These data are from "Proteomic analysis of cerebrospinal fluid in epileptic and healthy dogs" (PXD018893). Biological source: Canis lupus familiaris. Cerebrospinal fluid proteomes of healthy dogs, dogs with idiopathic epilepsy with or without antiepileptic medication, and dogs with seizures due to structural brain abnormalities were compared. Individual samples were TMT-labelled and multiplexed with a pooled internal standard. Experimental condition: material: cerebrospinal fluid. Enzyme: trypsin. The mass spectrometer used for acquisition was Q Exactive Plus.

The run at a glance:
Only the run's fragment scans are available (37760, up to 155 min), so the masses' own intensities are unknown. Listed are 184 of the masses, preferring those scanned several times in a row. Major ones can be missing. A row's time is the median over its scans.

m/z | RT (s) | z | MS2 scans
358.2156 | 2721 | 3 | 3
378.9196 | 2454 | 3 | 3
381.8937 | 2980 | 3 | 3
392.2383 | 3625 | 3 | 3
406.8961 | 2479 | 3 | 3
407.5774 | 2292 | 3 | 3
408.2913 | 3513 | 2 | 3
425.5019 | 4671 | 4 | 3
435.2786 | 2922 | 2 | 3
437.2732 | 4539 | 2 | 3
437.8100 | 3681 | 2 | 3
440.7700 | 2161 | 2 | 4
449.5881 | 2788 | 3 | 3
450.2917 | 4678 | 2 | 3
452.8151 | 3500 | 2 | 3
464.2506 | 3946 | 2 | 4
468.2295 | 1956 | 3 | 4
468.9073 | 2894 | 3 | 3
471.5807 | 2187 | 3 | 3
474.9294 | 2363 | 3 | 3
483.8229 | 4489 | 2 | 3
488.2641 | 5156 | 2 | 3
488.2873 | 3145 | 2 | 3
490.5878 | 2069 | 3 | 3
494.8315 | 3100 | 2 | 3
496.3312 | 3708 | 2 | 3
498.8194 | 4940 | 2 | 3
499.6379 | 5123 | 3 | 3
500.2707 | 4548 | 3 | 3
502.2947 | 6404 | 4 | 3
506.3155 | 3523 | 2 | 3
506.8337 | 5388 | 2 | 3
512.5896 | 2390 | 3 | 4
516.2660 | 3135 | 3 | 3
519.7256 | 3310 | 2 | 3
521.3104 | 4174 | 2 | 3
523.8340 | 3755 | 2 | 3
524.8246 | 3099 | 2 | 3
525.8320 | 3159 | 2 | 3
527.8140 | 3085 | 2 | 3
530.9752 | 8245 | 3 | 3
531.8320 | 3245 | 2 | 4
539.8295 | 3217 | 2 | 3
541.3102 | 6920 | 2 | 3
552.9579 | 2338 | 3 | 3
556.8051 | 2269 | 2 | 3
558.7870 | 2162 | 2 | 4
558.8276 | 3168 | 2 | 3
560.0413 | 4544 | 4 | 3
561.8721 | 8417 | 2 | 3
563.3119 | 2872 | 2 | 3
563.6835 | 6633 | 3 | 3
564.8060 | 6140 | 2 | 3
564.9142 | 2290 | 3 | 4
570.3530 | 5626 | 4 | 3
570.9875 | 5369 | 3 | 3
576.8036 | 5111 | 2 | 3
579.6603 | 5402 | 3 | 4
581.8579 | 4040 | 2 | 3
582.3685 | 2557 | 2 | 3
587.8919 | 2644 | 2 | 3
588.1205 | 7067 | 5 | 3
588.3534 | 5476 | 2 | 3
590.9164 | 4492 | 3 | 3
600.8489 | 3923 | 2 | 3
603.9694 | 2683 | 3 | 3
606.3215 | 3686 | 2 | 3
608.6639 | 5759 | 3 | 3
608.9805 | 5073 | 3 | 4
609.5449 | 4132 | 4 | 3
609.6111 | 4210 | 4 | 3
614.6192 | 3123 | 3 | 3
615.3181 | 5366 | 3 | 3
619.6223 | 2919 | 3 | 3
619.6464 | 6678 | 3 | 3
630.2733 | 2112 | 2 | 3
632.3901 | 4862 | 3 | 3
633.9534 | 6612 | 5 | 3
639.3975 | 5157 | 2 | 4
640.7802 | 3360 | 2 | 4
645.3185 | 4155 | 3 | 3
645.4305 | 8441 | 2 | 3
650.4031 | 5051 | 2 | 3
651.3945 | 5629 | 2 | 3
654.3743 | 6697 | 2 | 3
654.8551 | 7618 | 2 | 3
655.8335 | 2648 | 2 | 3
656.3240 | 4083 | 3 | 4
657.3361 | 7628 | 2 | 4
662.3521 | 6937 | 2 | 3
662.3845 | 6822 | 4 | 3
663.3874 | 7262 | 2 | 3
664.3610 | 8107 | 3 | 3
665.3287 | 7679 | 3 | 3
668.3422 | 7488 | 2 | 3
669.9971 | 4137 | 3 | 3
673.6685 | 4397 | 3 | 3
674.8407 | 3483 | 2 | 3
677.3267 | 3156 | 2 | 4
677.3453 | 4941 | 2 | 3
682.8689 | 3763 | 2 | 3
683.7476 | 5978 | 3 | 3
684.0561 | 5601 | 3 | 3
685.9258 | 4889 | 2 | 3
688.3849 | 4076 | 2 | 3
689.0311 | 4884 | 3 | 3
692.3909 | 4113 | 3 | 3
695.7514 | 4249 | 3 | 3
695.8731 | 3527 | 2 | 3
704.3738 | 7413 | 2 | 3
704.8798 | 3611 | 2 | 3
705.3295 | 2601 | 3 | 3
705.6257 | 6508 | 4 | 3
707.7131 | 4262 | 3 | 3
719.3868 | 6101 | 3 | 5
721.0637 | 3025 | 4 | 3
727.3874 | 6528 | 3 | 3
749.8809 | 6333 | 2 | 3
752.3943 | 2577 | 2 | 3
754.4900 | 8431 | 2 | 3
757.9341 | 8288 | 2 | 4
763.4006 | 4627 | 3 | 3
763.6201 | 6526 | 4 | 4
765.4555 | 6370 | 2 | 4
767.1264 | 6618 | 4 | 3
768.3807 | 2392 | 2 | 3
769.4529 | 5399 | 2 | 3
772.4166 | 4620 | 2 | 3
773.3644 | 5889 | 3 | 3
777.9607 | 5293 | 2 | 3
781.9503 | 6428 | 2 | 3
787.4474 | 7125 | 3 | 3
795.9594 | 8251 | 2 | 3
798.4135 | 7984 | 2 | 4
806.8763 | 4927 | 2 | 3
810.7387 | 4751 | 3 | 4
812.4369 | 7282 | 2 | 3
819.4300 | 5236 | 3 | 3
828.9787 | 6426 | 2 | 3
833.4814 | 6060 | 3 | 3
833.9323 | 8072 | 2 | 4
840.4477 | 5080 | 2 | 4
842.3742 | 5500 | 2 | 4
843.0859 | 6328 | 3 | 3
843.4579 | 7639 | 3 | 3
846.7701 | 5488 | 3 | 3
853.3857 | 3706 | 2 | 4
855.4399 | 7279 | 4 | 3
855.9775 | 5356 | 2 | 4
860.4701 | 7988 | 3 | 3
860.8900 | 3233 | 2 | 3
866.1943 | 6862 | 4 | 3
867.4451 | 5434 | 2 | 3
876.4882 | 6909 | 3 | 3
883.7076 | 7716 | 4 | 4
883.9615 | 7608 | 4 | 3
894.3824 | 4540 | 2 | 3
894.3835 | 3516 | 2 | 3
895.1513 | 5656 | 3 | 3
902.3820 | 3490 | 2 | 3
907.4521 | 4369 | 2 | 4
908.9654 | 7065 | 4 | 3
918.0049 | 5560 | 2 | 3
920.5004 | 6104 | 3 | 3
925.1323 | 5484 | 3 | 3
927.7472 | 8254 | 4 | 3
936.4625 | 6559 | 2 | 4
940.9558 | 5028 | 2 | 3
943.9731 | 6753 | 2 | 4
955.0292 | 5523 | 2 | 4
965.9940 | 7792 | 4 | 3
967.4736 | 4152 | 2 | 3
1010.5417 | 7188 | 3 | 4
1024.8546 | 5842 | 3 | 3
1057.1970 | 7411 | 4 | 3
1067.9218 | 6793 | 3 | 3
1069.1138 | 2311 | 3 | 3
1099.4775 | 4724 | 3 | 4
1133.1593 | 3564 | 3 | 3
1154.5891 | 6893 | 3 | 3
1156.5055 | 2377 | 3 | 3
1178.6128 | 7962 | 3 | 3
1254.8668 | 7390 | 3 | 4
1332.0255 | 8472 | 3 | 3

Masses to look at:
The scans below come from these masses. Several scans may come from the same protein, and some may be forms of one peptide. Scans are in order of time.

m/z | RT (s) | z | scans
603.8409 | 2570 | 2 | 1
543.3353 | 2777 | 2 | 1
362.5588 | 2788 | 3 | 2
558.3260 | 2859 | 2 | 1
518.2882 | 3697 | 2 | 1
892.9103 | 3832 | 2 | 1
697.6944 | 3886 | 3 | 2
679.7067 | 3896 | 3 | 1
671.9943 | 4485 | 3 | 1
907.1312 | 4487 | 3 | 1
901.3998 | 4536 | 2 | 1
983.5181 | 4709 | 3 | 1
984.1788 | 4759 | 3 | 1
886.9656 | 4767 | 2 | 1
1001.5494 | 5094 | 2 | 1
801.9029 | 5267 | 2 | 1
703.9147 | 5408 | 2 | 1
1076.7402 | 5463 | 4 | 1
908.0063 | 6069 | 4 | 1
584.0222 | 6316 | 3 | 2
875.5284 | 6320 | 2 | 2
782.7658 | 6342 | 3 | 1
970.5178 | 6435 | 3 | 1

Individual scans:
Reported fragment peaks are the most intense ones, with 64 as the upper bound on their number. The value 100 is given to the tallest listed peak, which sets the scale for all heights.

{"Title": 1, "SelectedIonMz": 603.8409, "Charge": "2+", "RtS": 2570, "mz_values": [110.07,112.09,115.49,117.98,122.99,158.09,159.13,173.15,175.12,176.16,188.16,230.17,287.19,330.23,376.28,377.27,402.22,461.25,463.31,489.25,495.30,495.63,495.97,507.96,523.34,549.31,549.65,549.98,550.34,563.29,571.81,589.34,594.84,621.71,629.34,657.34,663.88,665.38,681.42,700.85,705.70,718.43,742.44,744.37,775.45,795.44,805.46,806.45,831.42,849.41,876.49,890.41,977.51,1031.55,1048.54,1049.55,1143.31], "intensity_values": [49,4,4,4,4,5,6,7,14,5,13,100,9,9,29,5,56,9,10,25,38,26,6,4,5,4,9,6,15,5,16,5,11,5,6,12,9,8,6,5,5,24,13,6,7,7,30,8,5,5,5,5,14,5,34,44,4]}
Sequence: [TMT6plex]-GDSPASSK[TMT6plex]
Confidence: confident, 99%
Protein: Fibronectin (FN1, Q28275)
Fragment annotation:
mz,ion
230.17,tag ion
402.22,b2
805.46,y6
376.28,y1
489.25,b3
718.43,y5
550.34,y3
657.34,b5
594.84,p-H2O++
463.31,y2
287.19,b1
461.25,a3
744.37,b6

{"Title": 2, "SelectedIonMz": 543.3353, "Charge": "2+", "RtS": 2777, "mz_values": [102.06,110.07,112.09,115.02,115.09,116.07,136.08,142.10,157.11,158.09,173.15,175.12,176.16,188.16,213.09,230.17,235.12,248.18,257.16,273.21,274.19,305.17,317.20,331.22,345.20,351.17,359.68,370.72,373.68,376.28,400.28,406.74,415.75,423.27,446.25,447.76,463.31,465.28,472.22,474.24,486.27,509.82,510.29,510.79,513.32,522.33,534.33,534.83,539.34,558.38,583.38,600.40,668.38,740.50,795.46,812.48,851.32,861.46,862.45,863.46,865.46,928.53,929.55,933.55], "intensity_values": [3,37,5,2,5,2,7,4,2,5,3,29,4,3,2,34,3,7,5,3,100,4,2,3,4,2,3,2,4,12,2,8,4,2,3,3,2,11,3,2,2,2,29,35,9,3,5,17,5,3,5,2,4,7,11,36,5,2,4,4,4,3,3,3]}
Sequence: [TMT6plex]-TIRPDVR
Confidence: leaning, 70%
Protein: Fibronectin (FN1, Q28275), if the peptide is right
Fragment annotation:
mz,ion
274.19,y2
812.48,b5
230.17,tag ion
175.12,y1
534.83,p-NH3++
795.46,b5-NH3
406.74,b5++
534.33,p-H2O++
583.38,b3-NH3
112.09,imm R-NH3
257.16,y2-NH3
158.09,y1-NH3
331.22,b1
600.40,b3
486.27,y4
213.09,internal-PD
157.11,y1-H2O

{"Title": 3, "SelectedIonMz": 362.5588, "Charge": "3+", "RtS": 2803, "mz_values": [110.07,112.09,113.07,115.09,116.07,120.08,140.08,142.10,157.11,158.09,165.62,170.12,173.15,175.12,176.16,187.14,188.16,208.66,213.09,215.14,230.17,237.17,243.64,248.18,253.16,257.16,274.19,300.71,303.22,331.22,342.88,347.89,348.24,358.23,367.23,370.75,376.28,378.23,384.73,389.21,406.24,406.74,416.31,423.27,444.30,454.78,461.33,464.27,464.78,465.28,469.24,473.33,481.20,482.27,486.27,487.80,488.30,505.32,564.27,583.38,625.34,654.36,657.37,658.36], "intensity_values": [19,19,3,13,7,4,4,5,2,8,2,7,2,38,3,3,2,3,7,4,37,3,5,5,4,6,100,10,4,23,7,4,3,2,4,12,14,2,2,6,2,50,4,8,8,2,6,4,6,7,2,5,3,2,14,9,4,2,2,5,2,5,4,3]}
Sequence: [TMT6plex]-TIRPDVR
Confidence: confident, 99%
Protein: Fibronectin (FN1, Q28275)
Fragment annotation:
mz,ion
274.19,y2
406.74,b5++
175.12,y1
230.17,tag ion
331.22,b1
112.09,imm R-NH3
486.27,y4
300.71,b3++
444.30,b2
158.09,y1-NH3
213.09,internal-PD
389.21,y3
257.16,y2-NH3
243.64,y4++
303.22,a1
416.31,a2
625.34,y5-NH3
482.27,internal-IRPD
378.23,y6++
157.11,y1-H2O
469.24,y4-NH3

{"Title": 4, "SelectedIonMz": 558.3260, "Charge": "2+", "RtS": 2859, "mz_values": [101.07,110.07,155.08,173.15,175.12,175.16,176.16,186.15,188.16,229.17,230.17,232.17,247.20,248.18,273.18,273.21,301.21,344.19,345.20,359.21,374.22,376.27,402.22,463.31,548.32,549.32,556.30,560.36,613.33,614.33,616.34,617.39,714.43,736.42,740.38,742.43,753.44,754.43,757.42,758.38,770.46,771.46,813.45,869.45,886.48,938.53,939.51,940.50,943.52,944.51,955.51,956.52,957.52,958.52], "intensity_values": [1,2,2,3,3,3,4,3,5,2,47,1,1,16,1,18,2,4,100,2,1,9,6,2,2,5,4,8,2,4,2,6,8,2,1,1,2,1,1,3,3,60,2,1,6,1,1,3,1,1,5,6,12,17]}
Sequence: [TMT6plex]-N[Deamidated]GPGPSK[TMT6plex]
Confidence: confident, 99%
Protein: Fibronectin (FN1, Q28275)
Fragment annotation:
mz,ion
345.20,b1
771.46,y6
230.17,tag ion
376.27,y1
714.43,y5
560.36,y3
402.22,b2
617.39,y4
549.32,p-H2O++
556.30,b4
463.31,y2
155.08,internal-GP
753.44,y6-H2O
374.22,a2
740.38,b6
754.43,y6-NH3

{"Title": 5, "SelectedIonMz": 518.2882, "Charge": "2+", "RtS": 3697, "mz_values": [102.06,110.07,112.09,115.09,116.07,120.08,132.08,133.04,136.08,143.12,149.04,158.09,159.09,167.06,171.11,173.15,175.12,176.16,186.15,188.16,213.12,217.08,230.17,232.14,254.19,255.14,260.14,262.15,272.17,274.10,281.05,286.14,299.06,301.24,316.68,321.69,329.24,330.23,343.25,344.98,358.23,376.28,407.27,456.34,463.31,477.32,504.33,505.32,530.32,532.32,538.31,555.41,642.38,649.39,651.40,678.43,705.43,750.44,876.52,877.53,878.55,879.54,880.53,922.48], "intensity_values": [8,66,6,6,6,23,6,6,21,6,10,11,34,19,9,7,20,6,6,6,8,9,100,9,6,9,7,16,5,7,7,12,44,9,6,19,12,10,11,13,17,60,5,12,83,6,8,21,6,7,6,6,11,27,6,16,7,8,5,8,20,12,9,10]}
Sequence: IGDTWSK[TMT6plex]
Confidence: confident, 99%
Protein: Fibronectin (FN1, Q28275)
Fragment annotation:
mz,ion
230.17,tag ion
463.31,y2
376.28,y1
159.09,imm W
649.39,y3
286.14,b3
922.48,y6
171.11,b2
750.44,y4
143.12,a2

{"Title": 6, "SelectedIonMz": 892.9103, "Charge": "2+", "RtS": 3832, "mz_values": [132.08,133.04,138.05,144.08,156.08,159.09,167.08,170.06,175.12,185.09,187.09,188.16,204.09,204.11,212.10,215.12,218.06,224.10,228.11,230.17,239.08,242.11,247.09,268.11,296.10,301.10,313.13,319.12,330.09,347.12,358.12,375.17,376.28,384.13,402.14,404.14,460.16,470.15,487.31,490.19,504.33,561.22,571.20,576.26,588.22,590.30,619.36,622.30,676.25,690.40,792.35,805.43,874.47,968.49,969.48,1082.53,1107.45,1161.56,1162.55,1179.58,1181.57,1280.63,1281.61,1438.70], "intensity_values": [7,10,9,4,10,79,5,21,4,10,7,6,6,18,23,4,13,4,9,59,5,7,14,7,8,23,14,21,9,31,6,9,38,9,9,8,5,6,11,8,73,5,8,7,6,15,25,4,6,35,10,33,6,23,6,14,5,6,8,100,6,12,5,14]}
Sequence: WC[Carbamidomethyl]GTTPNYDADQK[TMT6plex]
Confidence: confident, 99%
Protein: Fibronectin (FN1, Q28275)
Fragment annotation:
mz,ion
1179.58,y8
159.09,imm W
504.33,y2
230.17,tag ion
376.28,y1
690.40,y4
805.43,y5
347.12,b2
619.36,y3
212.10,internal-PN
968.49,y6
319.12,a2
590.30,y8++
1438.70,y11
1082.53,y7
218.06,internal-C[Carbamidomethyl]G
1280.63,y9
487.31,y2-NH3
133.04,imm C(cam)
375.17,internal-PNY
490.19,internal-PNYD
1162.55,y8-NH3
404.14,b3
588.22,b5-H2O
676.25,internal-PNYDAD

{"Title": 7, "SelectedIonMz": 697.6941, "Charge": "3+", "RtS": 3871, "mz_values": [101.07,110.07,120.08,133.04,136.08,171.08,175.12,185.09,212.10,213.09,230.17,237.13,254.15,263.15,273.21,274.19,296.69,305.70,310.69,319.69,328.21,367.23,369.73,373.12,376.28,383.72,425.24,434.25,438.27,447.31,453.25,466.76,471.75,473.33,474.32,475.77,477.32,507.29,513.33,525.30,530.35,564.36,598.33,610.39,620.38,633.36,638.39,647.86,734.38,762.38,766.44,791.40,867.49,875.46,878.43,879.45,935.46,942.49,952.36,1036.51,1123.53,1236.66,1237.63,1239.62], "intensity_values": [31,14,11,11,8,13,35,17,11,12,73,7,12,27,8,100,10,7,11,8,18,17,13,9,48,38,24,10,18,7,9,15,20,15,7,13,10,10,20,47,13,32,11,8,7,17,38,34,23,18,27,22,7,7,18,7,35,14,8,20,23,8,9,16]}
Sequence: [TMT6plex]-HASLQTTSTGSGPFTDVR
Confidence: confident, 99%
Protein: Fibronectin (FN1, Q28275)
Fragment annotation:
mz,ion
274.19,y2
230.17,tag ion
525.30,b3
638.39,b4
383.72,b5++
175.12,y1
935.46,y9
101.07,imm Q
766.44,b5
263.15,b3++
425.24,b6-H2O++
1123.53,y11
734.38,y6
791.40,y7
1036.51,y10
878.43,y8
438.27,b2
367.23,b1
110.07,imm H
475.77,b7-H2O++
254.15,b3-H2O++
120.08,imm F
310.69,b4-H2O++
434.25,b6++
507.29,b3-H2O
610.39,a4
319.69,b4++
867.49,b6
620.38,b4-H2O

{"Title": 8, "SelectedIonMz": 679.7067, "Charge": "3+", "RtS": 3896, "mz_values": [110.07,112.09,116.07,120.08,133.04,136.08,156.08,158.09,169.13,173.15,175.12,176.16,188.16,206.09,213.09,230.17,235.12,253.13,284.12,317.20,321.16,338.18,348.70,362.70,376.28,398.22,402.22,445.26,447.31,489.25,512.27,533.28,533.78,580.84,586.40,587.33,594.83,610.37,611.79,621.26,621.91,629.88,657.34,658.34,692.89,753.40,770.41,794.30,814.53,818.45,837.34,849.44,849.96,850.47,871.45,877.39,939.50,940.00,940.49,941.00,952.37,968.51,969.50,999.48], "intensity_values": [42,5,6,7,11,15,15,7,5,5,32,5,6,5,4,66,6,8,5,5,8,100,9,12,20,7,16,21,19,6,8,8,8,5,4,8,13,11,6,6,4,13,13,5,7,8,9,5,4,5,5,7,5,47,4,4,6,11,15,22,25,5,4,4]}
Compared with scan 1, the neutral mass is about 830.43 Da heavier. Shared peaks include scan 1's b2, b3 and b5.
Sequence: [TMT6plex]-GDSPASSK[TMT6plex]PVSIDYR
Confidence: confident, 99%
Protein: Fibronectin (FN1, Q28275)
Fragment annotation:
mz,ion
338.18,y2
230.17,tag ion
850.47,b13++
175.12,y1
402.22,b2
136.08,imm Y
657.34,b5
594.83,b8++
321.16,y2-NH3
512.27,internal-PVSID
692.89,b10++
158.09,y1-NH3
849.44,y7
489.25,b3
112.09,imm R-NH3
818.45,y13++

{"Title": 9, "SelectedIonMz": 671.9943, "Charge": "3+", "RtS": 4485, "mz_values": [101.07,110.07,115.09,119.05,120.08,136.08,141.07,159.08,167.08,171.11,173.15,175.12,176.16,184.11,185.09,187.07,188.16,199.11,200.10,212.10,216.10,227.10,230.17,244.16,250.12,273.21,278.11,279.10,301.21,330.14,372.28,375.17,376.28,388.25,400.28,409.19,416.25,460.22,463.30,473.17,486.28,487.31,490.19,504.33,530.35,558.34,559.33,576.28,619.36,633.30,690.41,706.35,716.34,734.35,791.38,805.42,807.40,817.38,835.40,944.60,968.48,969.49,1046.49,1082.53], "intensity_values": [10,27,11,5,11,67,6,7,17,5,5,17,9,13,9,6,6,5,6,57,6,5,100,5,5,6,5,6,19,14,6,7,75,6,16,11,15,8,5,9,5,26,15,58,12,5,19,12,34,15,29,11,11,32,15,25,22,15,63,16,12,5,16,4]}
Relative to scan 6, this peptide measures about 229.16 Da heavier. The peaks in common include that scan's y1, y2, y3, y5 and y7. Shifted by that mass: scan 6's b2 to 576.28, b3 to 633.30.
Sequence: [TMT6plex]-WC[Carbamidomethyl]GTTPNYDADQK[TMT6plex]
Confidence: confident, 99%
Protein: Fibronectin (FN1, Q28275)
Fragment annotation:
mz,ion
230.17,tag ion
376.28,y1
136.08,imm Y
835.40,b5
504.33,y2
212.10,internal-PN
619.36,y3
734.35,b4
487.31,y2-NH3
805.42,y5
807.40,a5
1046.49,b7
633.30,b3
416.25,b1
817.38,b5-H2O
490.19,internal-PNYD
184.11,internal-PN-CO
576.28,b2
706.35,a4
716.34,b4-H2O
101.07,imm Q
375.17,internal-PNY
159.08,internal-GT
187.07,internal-DA
141.07,internal-GT-H2O
388.25,a1
279.10,internal-YD
199.11,internal-TP
278.11,internal-NY
171.11,internal-TP-CO
250.12,internal-NY-CO
244.16,y2-NH3++
1082.53,y7

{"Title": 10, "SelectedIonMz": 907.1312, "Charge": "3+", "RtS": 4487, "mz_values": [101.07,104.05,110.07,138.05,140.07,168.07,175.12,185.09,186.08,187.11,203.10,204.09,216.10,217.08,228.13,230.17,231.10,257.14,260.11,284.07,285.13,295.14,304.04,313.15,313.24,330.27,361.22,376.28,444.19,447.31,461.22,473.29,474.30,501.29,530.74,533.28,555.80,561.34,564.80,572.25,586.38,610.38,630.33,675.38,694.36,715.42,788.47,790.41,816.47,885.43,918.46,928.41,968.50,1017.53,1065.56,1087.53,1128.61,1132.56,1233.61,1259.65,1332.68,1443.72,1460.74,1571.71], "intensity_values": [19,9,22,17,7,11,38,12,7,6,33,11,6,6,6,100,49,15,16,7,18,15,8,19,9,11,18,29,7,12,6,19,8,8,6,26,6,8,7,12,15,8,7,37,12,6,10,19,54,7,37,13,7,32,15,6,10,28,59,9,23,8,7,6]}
Sequence: TEIDK[TMT6plex]PSQMQVTDVQDNSISVR
Confidence: confident, 99%
Protein: a variant or close relative of Fibronectin (FN1, Q28275)
Fragment annotation:
mz,ion
230.17,tag ion
1233.61,y11
816.47,b5
231.10,b2
175.12,y1
675.38,y6
918.46,y8
203.10,a2
1017.53,y9
1132.56,y10
1332.68,y12
790.41,y7
473.29,internal-DK[TMT6plex]
313.15,internal-PSQ
101.07,imm Q
361.22,y3
260.11,internal-QM
586.38,internal-IDK[TMT6plex]
295.14,internal-PSQ-H2O
185.09,internal-PS
694.36,b10++
1128.61,b8
788.47,a5
104.05,imm M
1259.65,b9
474.30,y4
561.34,y5
564.80,b8++
630.33,b9++
444.19,internal-PSQM
1460.74,y13
715.42,internal-EIDK[TMT6plex]
228.13,internal-QV
555.80,b8-H2O++
217.08,internal-TD
216.10,internal-SQ
187.11,internal-SV

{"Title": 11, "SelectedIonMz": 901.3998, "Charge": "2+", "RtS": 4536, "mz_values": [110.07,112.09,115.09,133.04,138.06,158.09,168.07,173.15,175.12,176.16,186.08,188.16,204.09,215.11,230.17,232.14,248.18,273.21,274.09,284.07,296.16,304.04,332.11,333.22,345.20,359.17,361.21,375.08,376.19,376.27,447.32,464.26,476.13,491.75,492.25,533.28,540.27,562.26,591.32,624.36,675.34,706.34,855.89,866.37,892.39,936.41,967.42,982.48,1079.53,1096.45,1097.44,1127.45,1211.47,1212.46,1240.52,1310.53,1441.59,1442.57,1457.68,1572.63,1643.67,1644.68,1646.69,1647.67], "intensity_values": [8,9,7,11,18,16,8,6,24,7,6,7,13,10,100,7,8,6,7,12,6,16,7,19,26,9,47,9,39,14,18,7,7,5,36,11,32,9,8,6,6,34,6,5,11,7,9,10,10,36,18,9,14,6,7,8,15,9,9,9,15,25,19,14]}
Sequence: [TMT6plex]-MMVDC[Carbamidomethyl]TC[Carbamidomethyl]LGEGSGR
Confidence: confident, 99%
Protein: Fibronectin (FN1, Q28275)
Fragment annotation:
mz,ion
230.17,tag ion
361.21,b1
376.19,y4
492.25,b2
1096.45,y10
706.34,b4
175.12,y1
333.22,a1
158.09,y1-NH3
1441.59,y13
1211.47,y11
133.04,imm C(cam)
892.39,p-H2O++
215.11,y2-NH3
562.26,y6
112.09,imm R-NH3
1127.45,b7
967.42,b6
359.17,y4-NH3
1310.53,y12
591.32,b3
936.41,y9
464.26,a2
1240.52,b8
232.14,y2
675.34,y7
866.37,b5

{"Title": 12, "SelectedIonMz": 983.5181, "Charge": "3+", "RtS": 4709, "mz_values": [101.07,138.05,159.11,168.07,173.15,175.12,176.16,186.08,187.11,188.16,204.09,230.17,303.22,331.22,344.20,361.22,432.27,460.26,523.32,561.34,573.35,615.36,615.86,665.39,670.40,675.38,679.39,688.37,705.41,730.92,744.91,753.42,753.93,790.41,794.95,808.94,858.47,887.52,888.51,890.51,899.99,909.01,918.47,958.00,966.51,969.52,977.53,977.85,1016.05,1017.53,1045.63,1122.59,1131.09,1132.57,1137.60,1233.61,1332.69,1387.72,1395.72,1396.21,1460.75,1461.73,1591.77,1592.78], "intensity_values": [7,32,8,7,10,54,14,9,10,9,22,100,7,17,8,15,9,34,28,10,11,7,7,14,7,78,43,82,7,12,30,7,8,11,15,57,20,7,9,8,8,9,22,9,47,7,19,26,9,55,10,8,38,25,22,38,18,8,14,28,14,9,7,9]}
Compared with scan 10, this peptide measures about 229.16 Da heavier. Shared peaks include scan 10's y6, y7, y8, y9, y10, y11, y12 and y13. Moved by the same mass, divided by the ion's charge: that scan's b2 to 460.26, b5 to 1045.63, b8++ to 679.39, b9++ to 744.91, b10++ to 808.94.
Sequence: [TMT6plex]-TEIDK[TMT6plex]PSQMQVTDVQDNSISVR
Confidence: confident, 99%
Protein: a variant or close relative of Fibronectin (FN1, Q28275)
Fragment annotation:
mz,ion
230.17,tag ion
688.37,b4
675.38,y6
808.94,b10++
1017.53,y9
175.12,y1
966.51,b13++
679.39,b8++
1131.09,y18++
1233.61,y11
460.26,b2
744.91,b9++
523.32,b5++
977.85,p-NH3+++
1132.57,y10
918.47,y8
1137.60,b16++
858.47,b11++
977.53,p-H2O+++
1332.69,y12
331.22,b1
361.22,y3
1460.75,y13
573.35,b3
790.41,y7
561.34,y5
1045.63,b5
187.11,internal-SV
432.27,a2
1016.05,b14++
958.00,b13-NH3++
1592.78,y14 M+1
909.01,b12++
1122.59,y18-NH3++
344.20,y3-NH3
1387.72,b21++
159.11,internal-SV-CO
899.99,b12-H2O++
615.86,b7++ M+1
615.36,b7++
1591.77,y14
101.07,imm Q
303.22,a1

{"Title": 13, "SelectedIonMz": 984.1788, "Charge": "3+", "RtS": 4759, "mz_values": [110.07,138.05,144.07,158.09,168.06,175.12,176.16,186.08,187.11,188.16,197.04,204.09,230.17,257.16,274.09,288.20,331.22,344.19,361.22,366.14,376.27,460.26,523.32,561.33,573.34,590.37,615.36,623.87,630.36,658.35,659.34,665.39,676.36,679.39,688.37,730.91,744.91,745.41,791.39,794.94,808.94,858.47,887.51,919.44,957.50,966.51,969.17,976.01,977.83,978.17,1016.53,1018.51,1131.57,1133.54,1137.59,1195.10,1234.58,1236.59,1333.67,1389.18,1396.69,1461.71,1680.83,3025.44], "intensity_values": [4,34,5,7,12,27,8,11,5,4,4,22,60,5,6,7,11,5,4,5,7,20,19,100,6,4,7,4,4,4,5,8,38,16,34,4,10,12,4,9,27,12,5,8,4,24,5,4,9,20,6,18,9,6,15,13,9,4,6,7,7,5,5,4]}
Sequence: [TMT6plex]-TEIDK[TMT6plex]PSQMQVTDVQDN[Deamidated]SISVR with an M+1 precursor
Confidence: fairly confident, 90%
Protein: a variant or close relative of Fibronectin (FN1, Q28275)
Fragment annotation:
mz,ion
561.33,y5
230.17,tag ion
676.36,y6
688.37,b4
175.12,y1
808.94,b10++
966.51,b13++
978.17,p-NH3+++
460.26,b2
523.32,b5++
1018.51,y9
679.39,b8++
1137.59,b16++
1195.10,b17++
745.41,b9++ M+1
858.47,b11++
331.22,b1
744.91,b9++
1234.58,y11
977.83,p-H2O+++
1131.57,y18++
919.44,y8
158.09,y1-NH3
615.36,b7++
573.34,b3
1333.67,y12
1133.54,y10
187.11,internal-SV
1461.71,y13
344.19,y3-NH3
257.16,y2-NH3
659.34,y6-NH3
658.35,y6-H2O
361.22,y3
791.39,y7
957.50,b13-H2O++

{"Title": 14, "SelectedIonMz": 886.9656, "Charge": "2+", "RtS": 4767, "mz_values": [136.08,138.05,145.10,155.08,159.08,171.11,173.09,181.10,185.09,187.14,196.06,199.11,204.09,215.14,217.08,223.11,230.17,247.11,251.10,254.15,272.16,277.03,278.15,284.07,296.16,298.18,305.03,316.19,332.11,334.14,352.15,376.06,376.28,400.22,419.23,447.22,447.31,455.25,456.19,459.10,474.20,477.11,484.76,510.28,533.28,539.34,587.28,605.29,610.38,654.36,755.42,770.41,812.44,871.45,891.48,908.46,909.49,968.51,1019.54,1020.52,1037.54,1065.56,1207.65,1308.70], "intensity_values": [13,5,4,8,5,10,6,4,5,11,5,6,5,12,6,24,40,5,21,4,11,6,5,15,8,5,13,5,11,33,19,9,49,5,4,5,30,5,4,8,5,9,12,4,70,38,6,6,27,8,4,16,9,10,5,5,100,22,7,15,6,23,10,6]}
Sequence: SYTITGLQPGTDYK[TMT6plex]
Confidence: confident, 99%
Protein: Fibronectin (FN1, Q28275)
Fragment annotation:
mz,ion
909.49,y6
376.28,y1
230.17,tag ion
539.34,y2
334.14,b3-H2O
223.11,a2
251.10,b2
352.15,b3
1020.52,y7-NH3
136.08,imm Y
215.14,internal-TI
187.14,internal-TI-CO
272.16,internal-ITG
1207.65,y9
171.11,internal-GL
812.44,y5
155.08,internal-PG
654.36,y3
1019.54,y7-H2O
217.08,internal-TD
1037.54,y7
1308.70,y10
605.29,b6-H2O
447.22,b4-H2O
400.22,internal-TGLQ
316.19,internal-TIT
891.48,y6-H2O
159.08,internal-TG
298.18,internal-TIT-H2O
254.15,internal-ITG-H2O
755.42,y4
510.28,y7-H2O++

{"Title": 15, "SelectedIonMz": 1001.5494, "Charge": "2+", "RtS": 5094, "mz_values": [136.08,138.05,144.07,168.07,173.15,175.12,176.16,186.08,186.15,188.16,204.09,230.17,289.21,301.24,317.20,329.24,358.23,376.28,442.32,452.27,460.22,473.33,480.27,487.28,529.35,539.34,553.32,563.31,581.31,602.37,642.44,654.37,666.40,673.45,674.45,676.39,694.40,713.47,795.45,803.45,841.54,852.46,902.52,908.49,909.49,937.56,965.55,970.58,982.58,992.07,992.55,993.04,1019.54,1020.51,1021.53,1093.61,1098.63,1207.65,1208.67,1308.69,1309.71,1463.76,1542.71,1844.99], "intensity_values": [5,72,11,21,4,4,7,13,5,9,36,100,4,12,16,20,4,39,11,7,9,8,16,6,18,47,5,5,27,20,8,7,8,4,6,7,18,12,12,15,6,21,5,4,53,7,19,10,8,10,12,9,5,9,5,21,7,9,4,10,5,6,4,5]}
Against scan 14, this peptide measures about 229.17 Da heavier. Recurring here: that scan's y1, y2, y3, y6, y9 and y10. Moved by the same mass: that scan's b2 to 480.27, b3 to 581.31.
Sequence: [TMT6plex]-SYTITGLQPGTDYK[TMT6plex]
Confidence: confident, 99%
Protein: Fibronectin (FN1, Q28275)
Fragment annotation:
mz,ion
230.17,tag ion
909.49,y6
539.34,y2
376.28,y1
581.31,b3
1093.61,b8
852.46,b6
965.55,b7
694.40,b4
480.27,b2
317.20,b1
795.45,b5
1308.69,y10
993.04,p-NH3++
1020.51,y7-NH3
1207.65,y9
666.40,a4
654.37,y3
452.27,a2
1463.76,b12
1019.54,y7-H2O
553.32,a3
136.08,imm Y
563.31,b3-H2O
289.21,a1
Looks chimeric with: [TMT6plex]-VLSLAQEQVGGSPEK[TMT6plex] [z=2] - b2 442.32, b3 529.35, y3 602.37, b4 642.44, b5 713.47, y6 803.45, y7 902.52, b7 970.58

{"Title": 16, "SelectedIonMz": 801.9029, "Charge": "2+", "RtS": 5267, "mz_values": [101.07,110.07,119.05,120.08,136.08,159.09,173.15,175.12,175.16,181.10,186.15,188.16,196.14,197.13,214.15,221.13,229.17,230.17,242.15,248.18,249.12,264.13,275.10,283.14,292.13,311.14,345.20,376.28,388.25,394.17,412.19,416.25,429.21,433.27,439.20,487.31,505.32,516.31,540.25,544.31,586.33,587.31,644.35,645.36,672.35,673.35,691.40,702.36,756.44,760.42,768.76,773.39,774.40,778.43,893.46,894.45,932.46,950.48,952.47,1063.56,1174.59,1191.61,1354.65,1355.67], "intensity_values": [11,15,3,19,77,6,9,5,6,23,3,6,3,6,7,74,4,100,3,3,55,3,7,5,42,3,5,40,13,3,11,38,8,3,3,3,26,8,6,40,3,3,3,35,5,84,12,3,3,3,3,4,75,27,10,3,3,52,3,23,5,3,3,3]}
Sequence: TFYQIGDSWEK[TMT6plex]
Confidence: confident, 99%
Protein: Fibronectin (FN1, Q28275)
Fragment annotation:
mz,ion
230.17,tag ion
136.08,imm Y
221.13,a2
249.12,b2
950.48,y6
292.13,internal-YQ
376.28,y1
778.43,y4
505.32,y2
1063.56,y7
120.08,imm F
691.40,y3
412.19,b3
101.07,imm Q
893.46,y5
214.15,internal-QI-CO
159.09,imm W
540.25,b4
283.14,internal-FY-CO
1174.59,y8-NH3
394.17,b3-H2O
760.42,y4-H2O
932.46,y6-H2O
487.31,y2-H2O
587.31,y8-H2O++
439.20,internal-FYQ
311.14,internal-FY
264.13,internal-YQ-CO
242.15,internal-QI

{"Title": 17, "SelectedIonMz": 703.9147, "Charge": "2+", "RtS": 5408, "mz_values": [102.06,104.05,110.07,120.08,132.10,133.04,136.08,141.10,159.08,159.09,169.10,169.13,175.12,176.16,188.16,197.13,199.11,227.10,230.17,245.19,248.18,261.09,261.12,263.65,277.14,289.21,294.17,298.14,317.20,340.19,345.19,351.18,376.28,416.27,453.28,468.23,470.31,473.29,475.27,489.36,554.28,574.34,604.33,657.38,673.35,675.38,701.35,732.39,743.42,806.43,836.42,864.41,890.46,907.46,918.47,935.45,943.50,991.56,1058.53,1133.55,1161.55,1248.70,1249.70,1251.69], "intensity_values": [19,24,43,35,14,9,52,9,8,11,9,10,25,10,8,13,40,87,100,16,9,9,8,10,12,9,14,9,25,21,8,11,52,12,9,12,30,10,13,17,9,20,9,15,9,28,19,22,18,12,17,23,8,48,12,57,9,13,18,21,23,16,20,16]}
Sequence: [TMT6plex]-SVGMQWLK[TMT6plex]
Confidence: confident, 99%
Protein: Fibronectin (FN1, Q28275)
Fragment annotation:
mz,ion
230.17,tag ion
376.28,y1
317.20,b1
104.05,imm M
732.39,b5
489.36,y2
991.56,y6
416.27,b2
918.47,b6
159.09,imm W
473.29,b3
604.33,b4
289.21,a1

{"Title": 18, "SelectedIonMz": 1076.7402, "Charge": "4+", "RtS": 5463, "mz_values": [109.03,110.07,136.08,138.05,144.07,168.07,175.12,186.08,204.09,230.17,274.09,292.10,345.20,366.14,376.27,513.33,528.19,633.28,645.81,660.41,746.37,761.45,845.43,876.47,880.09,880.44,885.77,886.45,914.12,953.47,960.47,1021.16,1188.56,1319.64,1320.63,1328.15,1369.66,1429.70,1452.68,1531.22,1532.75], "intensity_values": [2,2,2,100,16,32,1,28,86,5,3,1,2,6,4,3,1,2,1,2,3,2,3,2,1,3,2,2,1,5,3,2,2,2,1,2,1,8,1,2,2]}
Sequence: [TMT6plex]-DQC[Carbamidomethyl]IVDDITYNVNDTFHK[TMT6plex] plus an N-glycan near 1648 Da; its composition is open, taking the precursor as the M+1 isotope peak
Confidence: fairly confident, 90%
Protein: Fibronectin (FN1, Q28275)
Fragment annotation:
mz,ion
138.05,oxonium HexNAc fragment
204.09,oxonium HexNAc
168.07,oxonium HexNAc-2H2O
186.08,oxonium HexNAc-H2O
144.07,oxonium HexNAc fragment
1429.70,Y1++
366.14,oxonium HexHexNAc
230.17,tag ion
953.47,Y1+++
376.27,y1
960.47,b6
746.37,b4
513.33,y2
845.43,b5
1328.15,Y0++
345.20,b1
633.28,b3
1021.16,Y2+++
761.45,y4
136.08,imm Y
110.07,imm H
876.47,y5
885.77,Y0+++
1531.22,Y2++
1188.56,b8
660.41,y3
528.19,oxonium Hex2HexNAc
1452.68,b10

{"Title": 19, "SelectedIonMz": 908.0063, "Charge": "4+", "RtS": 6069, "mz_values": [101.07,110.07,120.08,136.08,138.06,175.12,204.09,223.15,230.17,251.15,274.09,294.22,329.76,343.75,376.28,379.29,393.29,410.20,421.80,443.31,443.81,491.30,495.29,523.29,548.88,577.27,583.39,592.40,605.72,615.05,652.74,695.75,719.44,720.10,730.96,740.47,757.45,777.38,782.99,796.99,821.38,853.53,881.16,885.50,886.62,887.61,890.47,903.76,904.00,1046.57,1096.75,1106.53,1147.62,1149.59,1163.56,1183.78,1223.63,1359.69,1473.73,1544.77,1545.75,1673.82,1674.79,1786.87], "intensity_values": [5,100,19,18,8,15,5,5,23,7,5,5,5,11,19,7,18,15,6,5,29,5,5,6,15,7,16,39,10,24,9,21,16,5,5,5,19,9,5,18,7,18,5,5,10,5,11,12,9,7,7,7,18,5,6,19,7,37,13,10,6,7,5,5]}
Sequence: [TMT6plex]-K[TMT6plex]VVTPLSPPTNLHLEANPDTGVLTVSWER
Confidence: confident, 99%
Protein: Fibronectin (FN1, Q28275)
Fragment annotation:
mz,ion
110.07,imm H
592.40,b7++
1359.69,y12
443.81,b4++
615.05,b13+++
230.17,tag ion
695.75,b15+++
757.45,b17+++
1183.78,b7
393.29,b3++
1147.62,y10
796.99,b11++
853.53,b12++
719.44,b16+++
583.39,b7-H2O++
548.88,b6++
175.12,y1
410.20,internal-PPTN
1473.73,y13
903.76,p-NH3++++
343.75,b2++
890.47,y7
1544.77,y14
886.62,b4
777.38,y6
652.74,b14+++
577.27,y4
1096.75,b6
1223.63,y22++
251.15,internal-LH
1046.57,y9
1673.82,y15
523.29,internal-PPTNL
730.96,b10-H2O++
223.15,internal-LH-CO
294.22,b1++

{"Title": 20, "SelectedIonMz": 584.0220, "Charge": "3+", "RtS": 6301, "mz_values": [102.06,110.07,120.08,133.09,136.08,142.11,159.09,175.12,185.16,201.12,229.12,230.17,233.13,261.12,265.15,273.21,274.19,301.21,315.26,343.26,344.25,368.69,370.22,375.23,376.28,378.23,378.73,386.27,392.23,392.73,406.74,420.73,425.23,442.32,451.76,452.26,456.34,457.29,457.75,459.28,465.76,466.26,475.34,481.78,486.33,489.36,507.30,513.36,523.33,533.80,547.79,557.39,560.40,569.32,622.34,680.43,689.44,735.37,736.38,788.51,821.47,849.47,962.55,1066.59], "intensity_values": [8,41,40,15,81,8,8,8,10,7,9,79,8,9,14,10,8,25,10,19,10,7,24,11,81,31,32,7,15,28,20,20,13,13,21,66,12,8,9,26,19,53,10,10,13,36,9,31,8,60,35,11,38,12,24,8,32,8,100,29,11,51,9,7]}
Sequence: [TMT6plex]-GATYNIIVEALK[TMT6plex]
Confidence: confident, 98%
Protein: Fibronectin (FN1, Q28275)
Fragment annotation:
mz,ion
736.38,b5
136.08,imm Y
376.28,y1
230.17,tag ion
849.47,b6
560.40,y3
489.36,y2
689.44,y4
788.51,y5
459.28,b3
622.34,b4
821.47,a6
962.55,b7
102.06,imm E

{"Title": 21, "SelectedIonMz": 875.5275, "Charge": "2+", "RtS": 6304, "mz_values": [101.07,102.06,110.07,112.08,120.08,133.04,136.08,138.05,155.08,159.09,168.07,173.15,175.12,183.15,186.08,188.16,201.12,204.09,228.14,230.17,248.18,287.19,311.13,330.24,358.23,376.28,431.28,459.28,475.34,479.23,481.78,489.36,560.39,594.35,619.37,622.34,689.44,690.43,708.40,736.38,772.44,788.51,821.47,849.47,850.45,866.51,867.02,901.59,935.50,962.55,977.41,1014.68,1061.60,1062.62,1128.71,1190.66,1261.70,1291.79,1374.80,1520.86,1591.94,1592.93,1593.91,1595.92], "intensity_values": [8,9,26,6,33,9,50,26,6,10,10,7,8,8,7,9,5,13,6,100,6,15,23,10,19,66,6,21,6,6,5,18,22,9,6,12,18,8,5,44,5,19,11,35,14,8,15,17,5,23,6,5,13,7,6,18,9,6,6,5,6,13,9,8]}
Same neutral mass as scan 20, in a different charge state and at about the same time. Recurring here: scan 20's b5, b6, b7, y1, y2, y3, y4 and y5.
Sequence: [TMT6plex]-GATYNIIVEALK[TMT6plex]
Confidence: confident, 99%
Protein: Fibronectin (FN1, Q28275)
Fragment annotation:
mz,ion
230.17,tag ion
376.28,y1
136.08,imm Y
736.38,b5
849.47,b6
962.55,b7
560.39,y3
459.28,b3
358.23,b2
788.51,y5
689.44,y4
489.36,y2
1190.66,b9
901.59,y6
867.02,p-NH3++
287.19,b1
1061.60,b8
622.34,b4
821.47,a6
330.24,a2
1261.70,b10
594.35,a4
102.06,imm E
866.51,p-H2O++
1374.80,b11
431.28,a3
1128.71,y8
228.14,internal-NI
1291.79,y9
1014.68,y7

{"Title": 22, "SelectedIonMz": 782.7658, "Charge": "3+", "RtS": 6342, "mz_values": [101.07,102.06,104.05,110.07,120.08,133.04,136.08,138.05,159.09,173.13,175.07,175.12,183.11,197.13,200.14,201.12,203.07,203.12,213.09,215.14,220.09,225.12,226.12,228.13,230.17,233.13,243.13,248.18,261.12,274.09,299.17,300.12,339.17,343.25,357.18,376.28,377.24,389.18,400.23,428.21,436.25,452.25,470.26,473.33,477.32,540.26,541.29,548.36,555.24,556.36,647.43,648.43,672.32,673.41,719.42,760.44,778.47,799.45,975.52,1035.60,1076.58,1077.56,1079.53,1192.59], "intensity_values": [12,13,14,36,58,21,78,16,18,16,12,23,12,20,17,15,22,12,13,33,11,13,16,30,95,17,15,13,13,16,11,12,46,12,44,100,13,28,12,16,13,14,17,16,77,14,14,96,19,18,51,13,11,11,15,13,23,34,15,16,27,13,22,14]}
Sequence: EINLAPDSSSVVVSGLMVATK[TMT6plex]
Confidence: confident, 99%
Protein: Fibronectin (FN1, Q28275)
Fragment annotation:
mz,ion
376.28,y1
548.36,y3
230.17,tag ion
477.32,y2
647.43,y4
339.17,b3-H2O
357.18,b3
215.14,a2
389.18,internal-SGLM
778.47,y5
470.26,b4
1035.60,y8
243.13,b2
104.05,imm M
541.29,b5
452.25,b4-H2O
102.06,a1
225.12,b2-H2O
300.12,internal-PDS
299.17,internal-NLA

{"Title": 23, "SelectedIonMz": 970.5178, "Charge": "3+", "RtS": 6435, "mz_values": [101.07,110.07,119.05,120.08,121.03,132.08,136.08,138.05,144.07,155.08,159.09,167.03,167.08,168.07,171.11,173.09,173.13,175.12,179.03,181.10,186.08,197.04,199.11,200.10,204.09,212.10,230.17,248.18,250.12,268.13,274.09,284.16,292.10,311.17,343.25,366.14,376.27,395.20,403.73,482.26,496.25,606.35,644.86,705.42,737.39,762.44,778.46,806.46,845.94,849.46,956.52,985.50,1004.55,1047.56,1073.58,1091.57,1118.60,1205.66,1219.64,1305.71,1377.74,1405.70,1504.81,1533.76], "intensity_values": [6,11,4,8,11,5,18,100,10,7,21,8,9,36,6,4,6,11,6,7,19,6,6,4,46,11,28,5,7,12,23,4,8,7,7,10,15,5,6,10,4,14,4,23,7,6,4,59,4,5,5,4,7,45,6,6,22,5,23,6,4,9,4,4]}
Sequence: [TMT6plex]-FTQVTPTSLTAQWTAPNVQLTGYR
Confidence: confident, 99%
Protein: Fibronectin (FN1, Q28275)
Fragment annotation:
mz,ion
806.46,b5
1047.56,y9
230.17,tag ion
705.42,b4
1219.64,y11
1118.60,y10
159.09,imm W
136.08,imm Y
606.35,b3
175.12,y1
1405.70,y12
120.08,imm F
737.39,y6
311.17,internal-PNV
1004.55,b7
1091.57,b8
1073.58,b8-H2O
1305.71,b10
101.07,imm Q
395.20,y3
778.46,a5
496.25,y4
1533.76,y13
1504.81,b12

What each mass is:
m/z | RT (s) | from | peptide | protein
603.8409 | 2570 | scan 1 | [TMT6plex]-GDSPASSK[TMT6plex] | FN1
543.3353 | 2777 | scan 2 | [TMT6plex]-TIRPDVR (uncertain) | FN1, if the peptide is right
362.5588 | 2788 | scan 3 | [TMT6plex]-TIRPDVR | FN1
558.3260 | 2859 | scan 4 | [TMT6plex]-N[Deamidated]GPGPSK[TMT6plex] | FN1
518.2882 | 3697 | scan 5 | IGDTWSK[TMT6plex] | FN1
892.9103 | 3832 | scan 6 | WC[Carbamidomethyl]GTTPNYDADQK[TMT6plex] | FN1
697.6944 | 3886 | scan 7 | [TMT6plex]-HASLQTTSTGSGPFTDVR | FN1
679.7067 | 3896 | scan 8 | [TMT6plex]-GDSPASSK[TMT6plex]PVSIDYR | FN1
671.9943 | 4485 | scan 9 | [TMT6plex]-WC[Carbamidomethyl]GTTPNYDADQK[TMT6plex] | FN1
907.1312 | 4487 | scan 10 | TEIDK[TMT6plex]PSQMQVTDVQDNSISVR | a variant or close relative of FN1
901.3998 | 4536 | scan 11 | [TMT6plex]-MMVDC[Carbamidomethyl]TC[Carbamidomethyl]LGEGSGR | FN1
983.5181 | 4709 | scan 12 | [TMT6plex]-TEIDK[TMT6plex]PSQMQVTDVQDNSISVR | a variant or close relative of FN1
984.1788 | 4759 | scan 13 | [TMT6plex]-TEIDK[TMT6plex]PSQMQVTDVQDN[Deamidated]SISVR with an M+1 precursor | a variant or close relative of FN1
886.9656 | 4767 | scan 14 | SYTITGLQPGTDYK[TMT6plex] | FN1
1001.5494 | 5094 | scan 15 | [TMT6plex]-SYTITGLQPGTDYK[TMT6plex] | FN1
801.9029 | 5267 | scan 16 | TFYQIGDSWEK[TMT6plex] | FN1
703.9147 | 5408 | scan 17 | [TMT6plex]-SVGMQWLK[TMT6plex] | FN1
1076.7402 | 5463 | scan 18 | [TMT6plex]-DQC[Carbamidomethyl]IVDDITYNVNDTFHK[TMT6plex] with an N-glycan of about 1648 Da, composition not settled, taking the precursor as the M+1 isotope peak | FN1
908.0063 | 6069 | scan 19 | [TMT6plex]-K[TMT6plex]VVTPLSPPTNLHLEANPDTGVLTVSWER | FN1
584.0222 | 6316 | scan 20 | [TMT6plex]-GATYNIIVEALK[TMT6plex] | FN1
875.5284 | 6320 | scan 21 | [TMT6plex]-GATYNIIVEALK[TMT6plex] | FN1
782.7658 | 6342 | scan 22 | EINLAPDSSSVVVSGLMVATK[TMT6plex] | FN1
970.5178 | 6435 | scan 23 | [TMT6plex]-FTQVTPTSLTAQWTAPNVQLTGYR | FN1

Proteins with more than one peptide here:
- Scans 1, 3, 4, 5, 6, 7, 8, 9, 10, 11, 12, 13, 14, 15, 16, 17, 18, 19, 20, 21, 22 and 23: 17 peptides of Fibronectin (FN1, Q28275) or of its close relatives. Scan 2 may belong here too.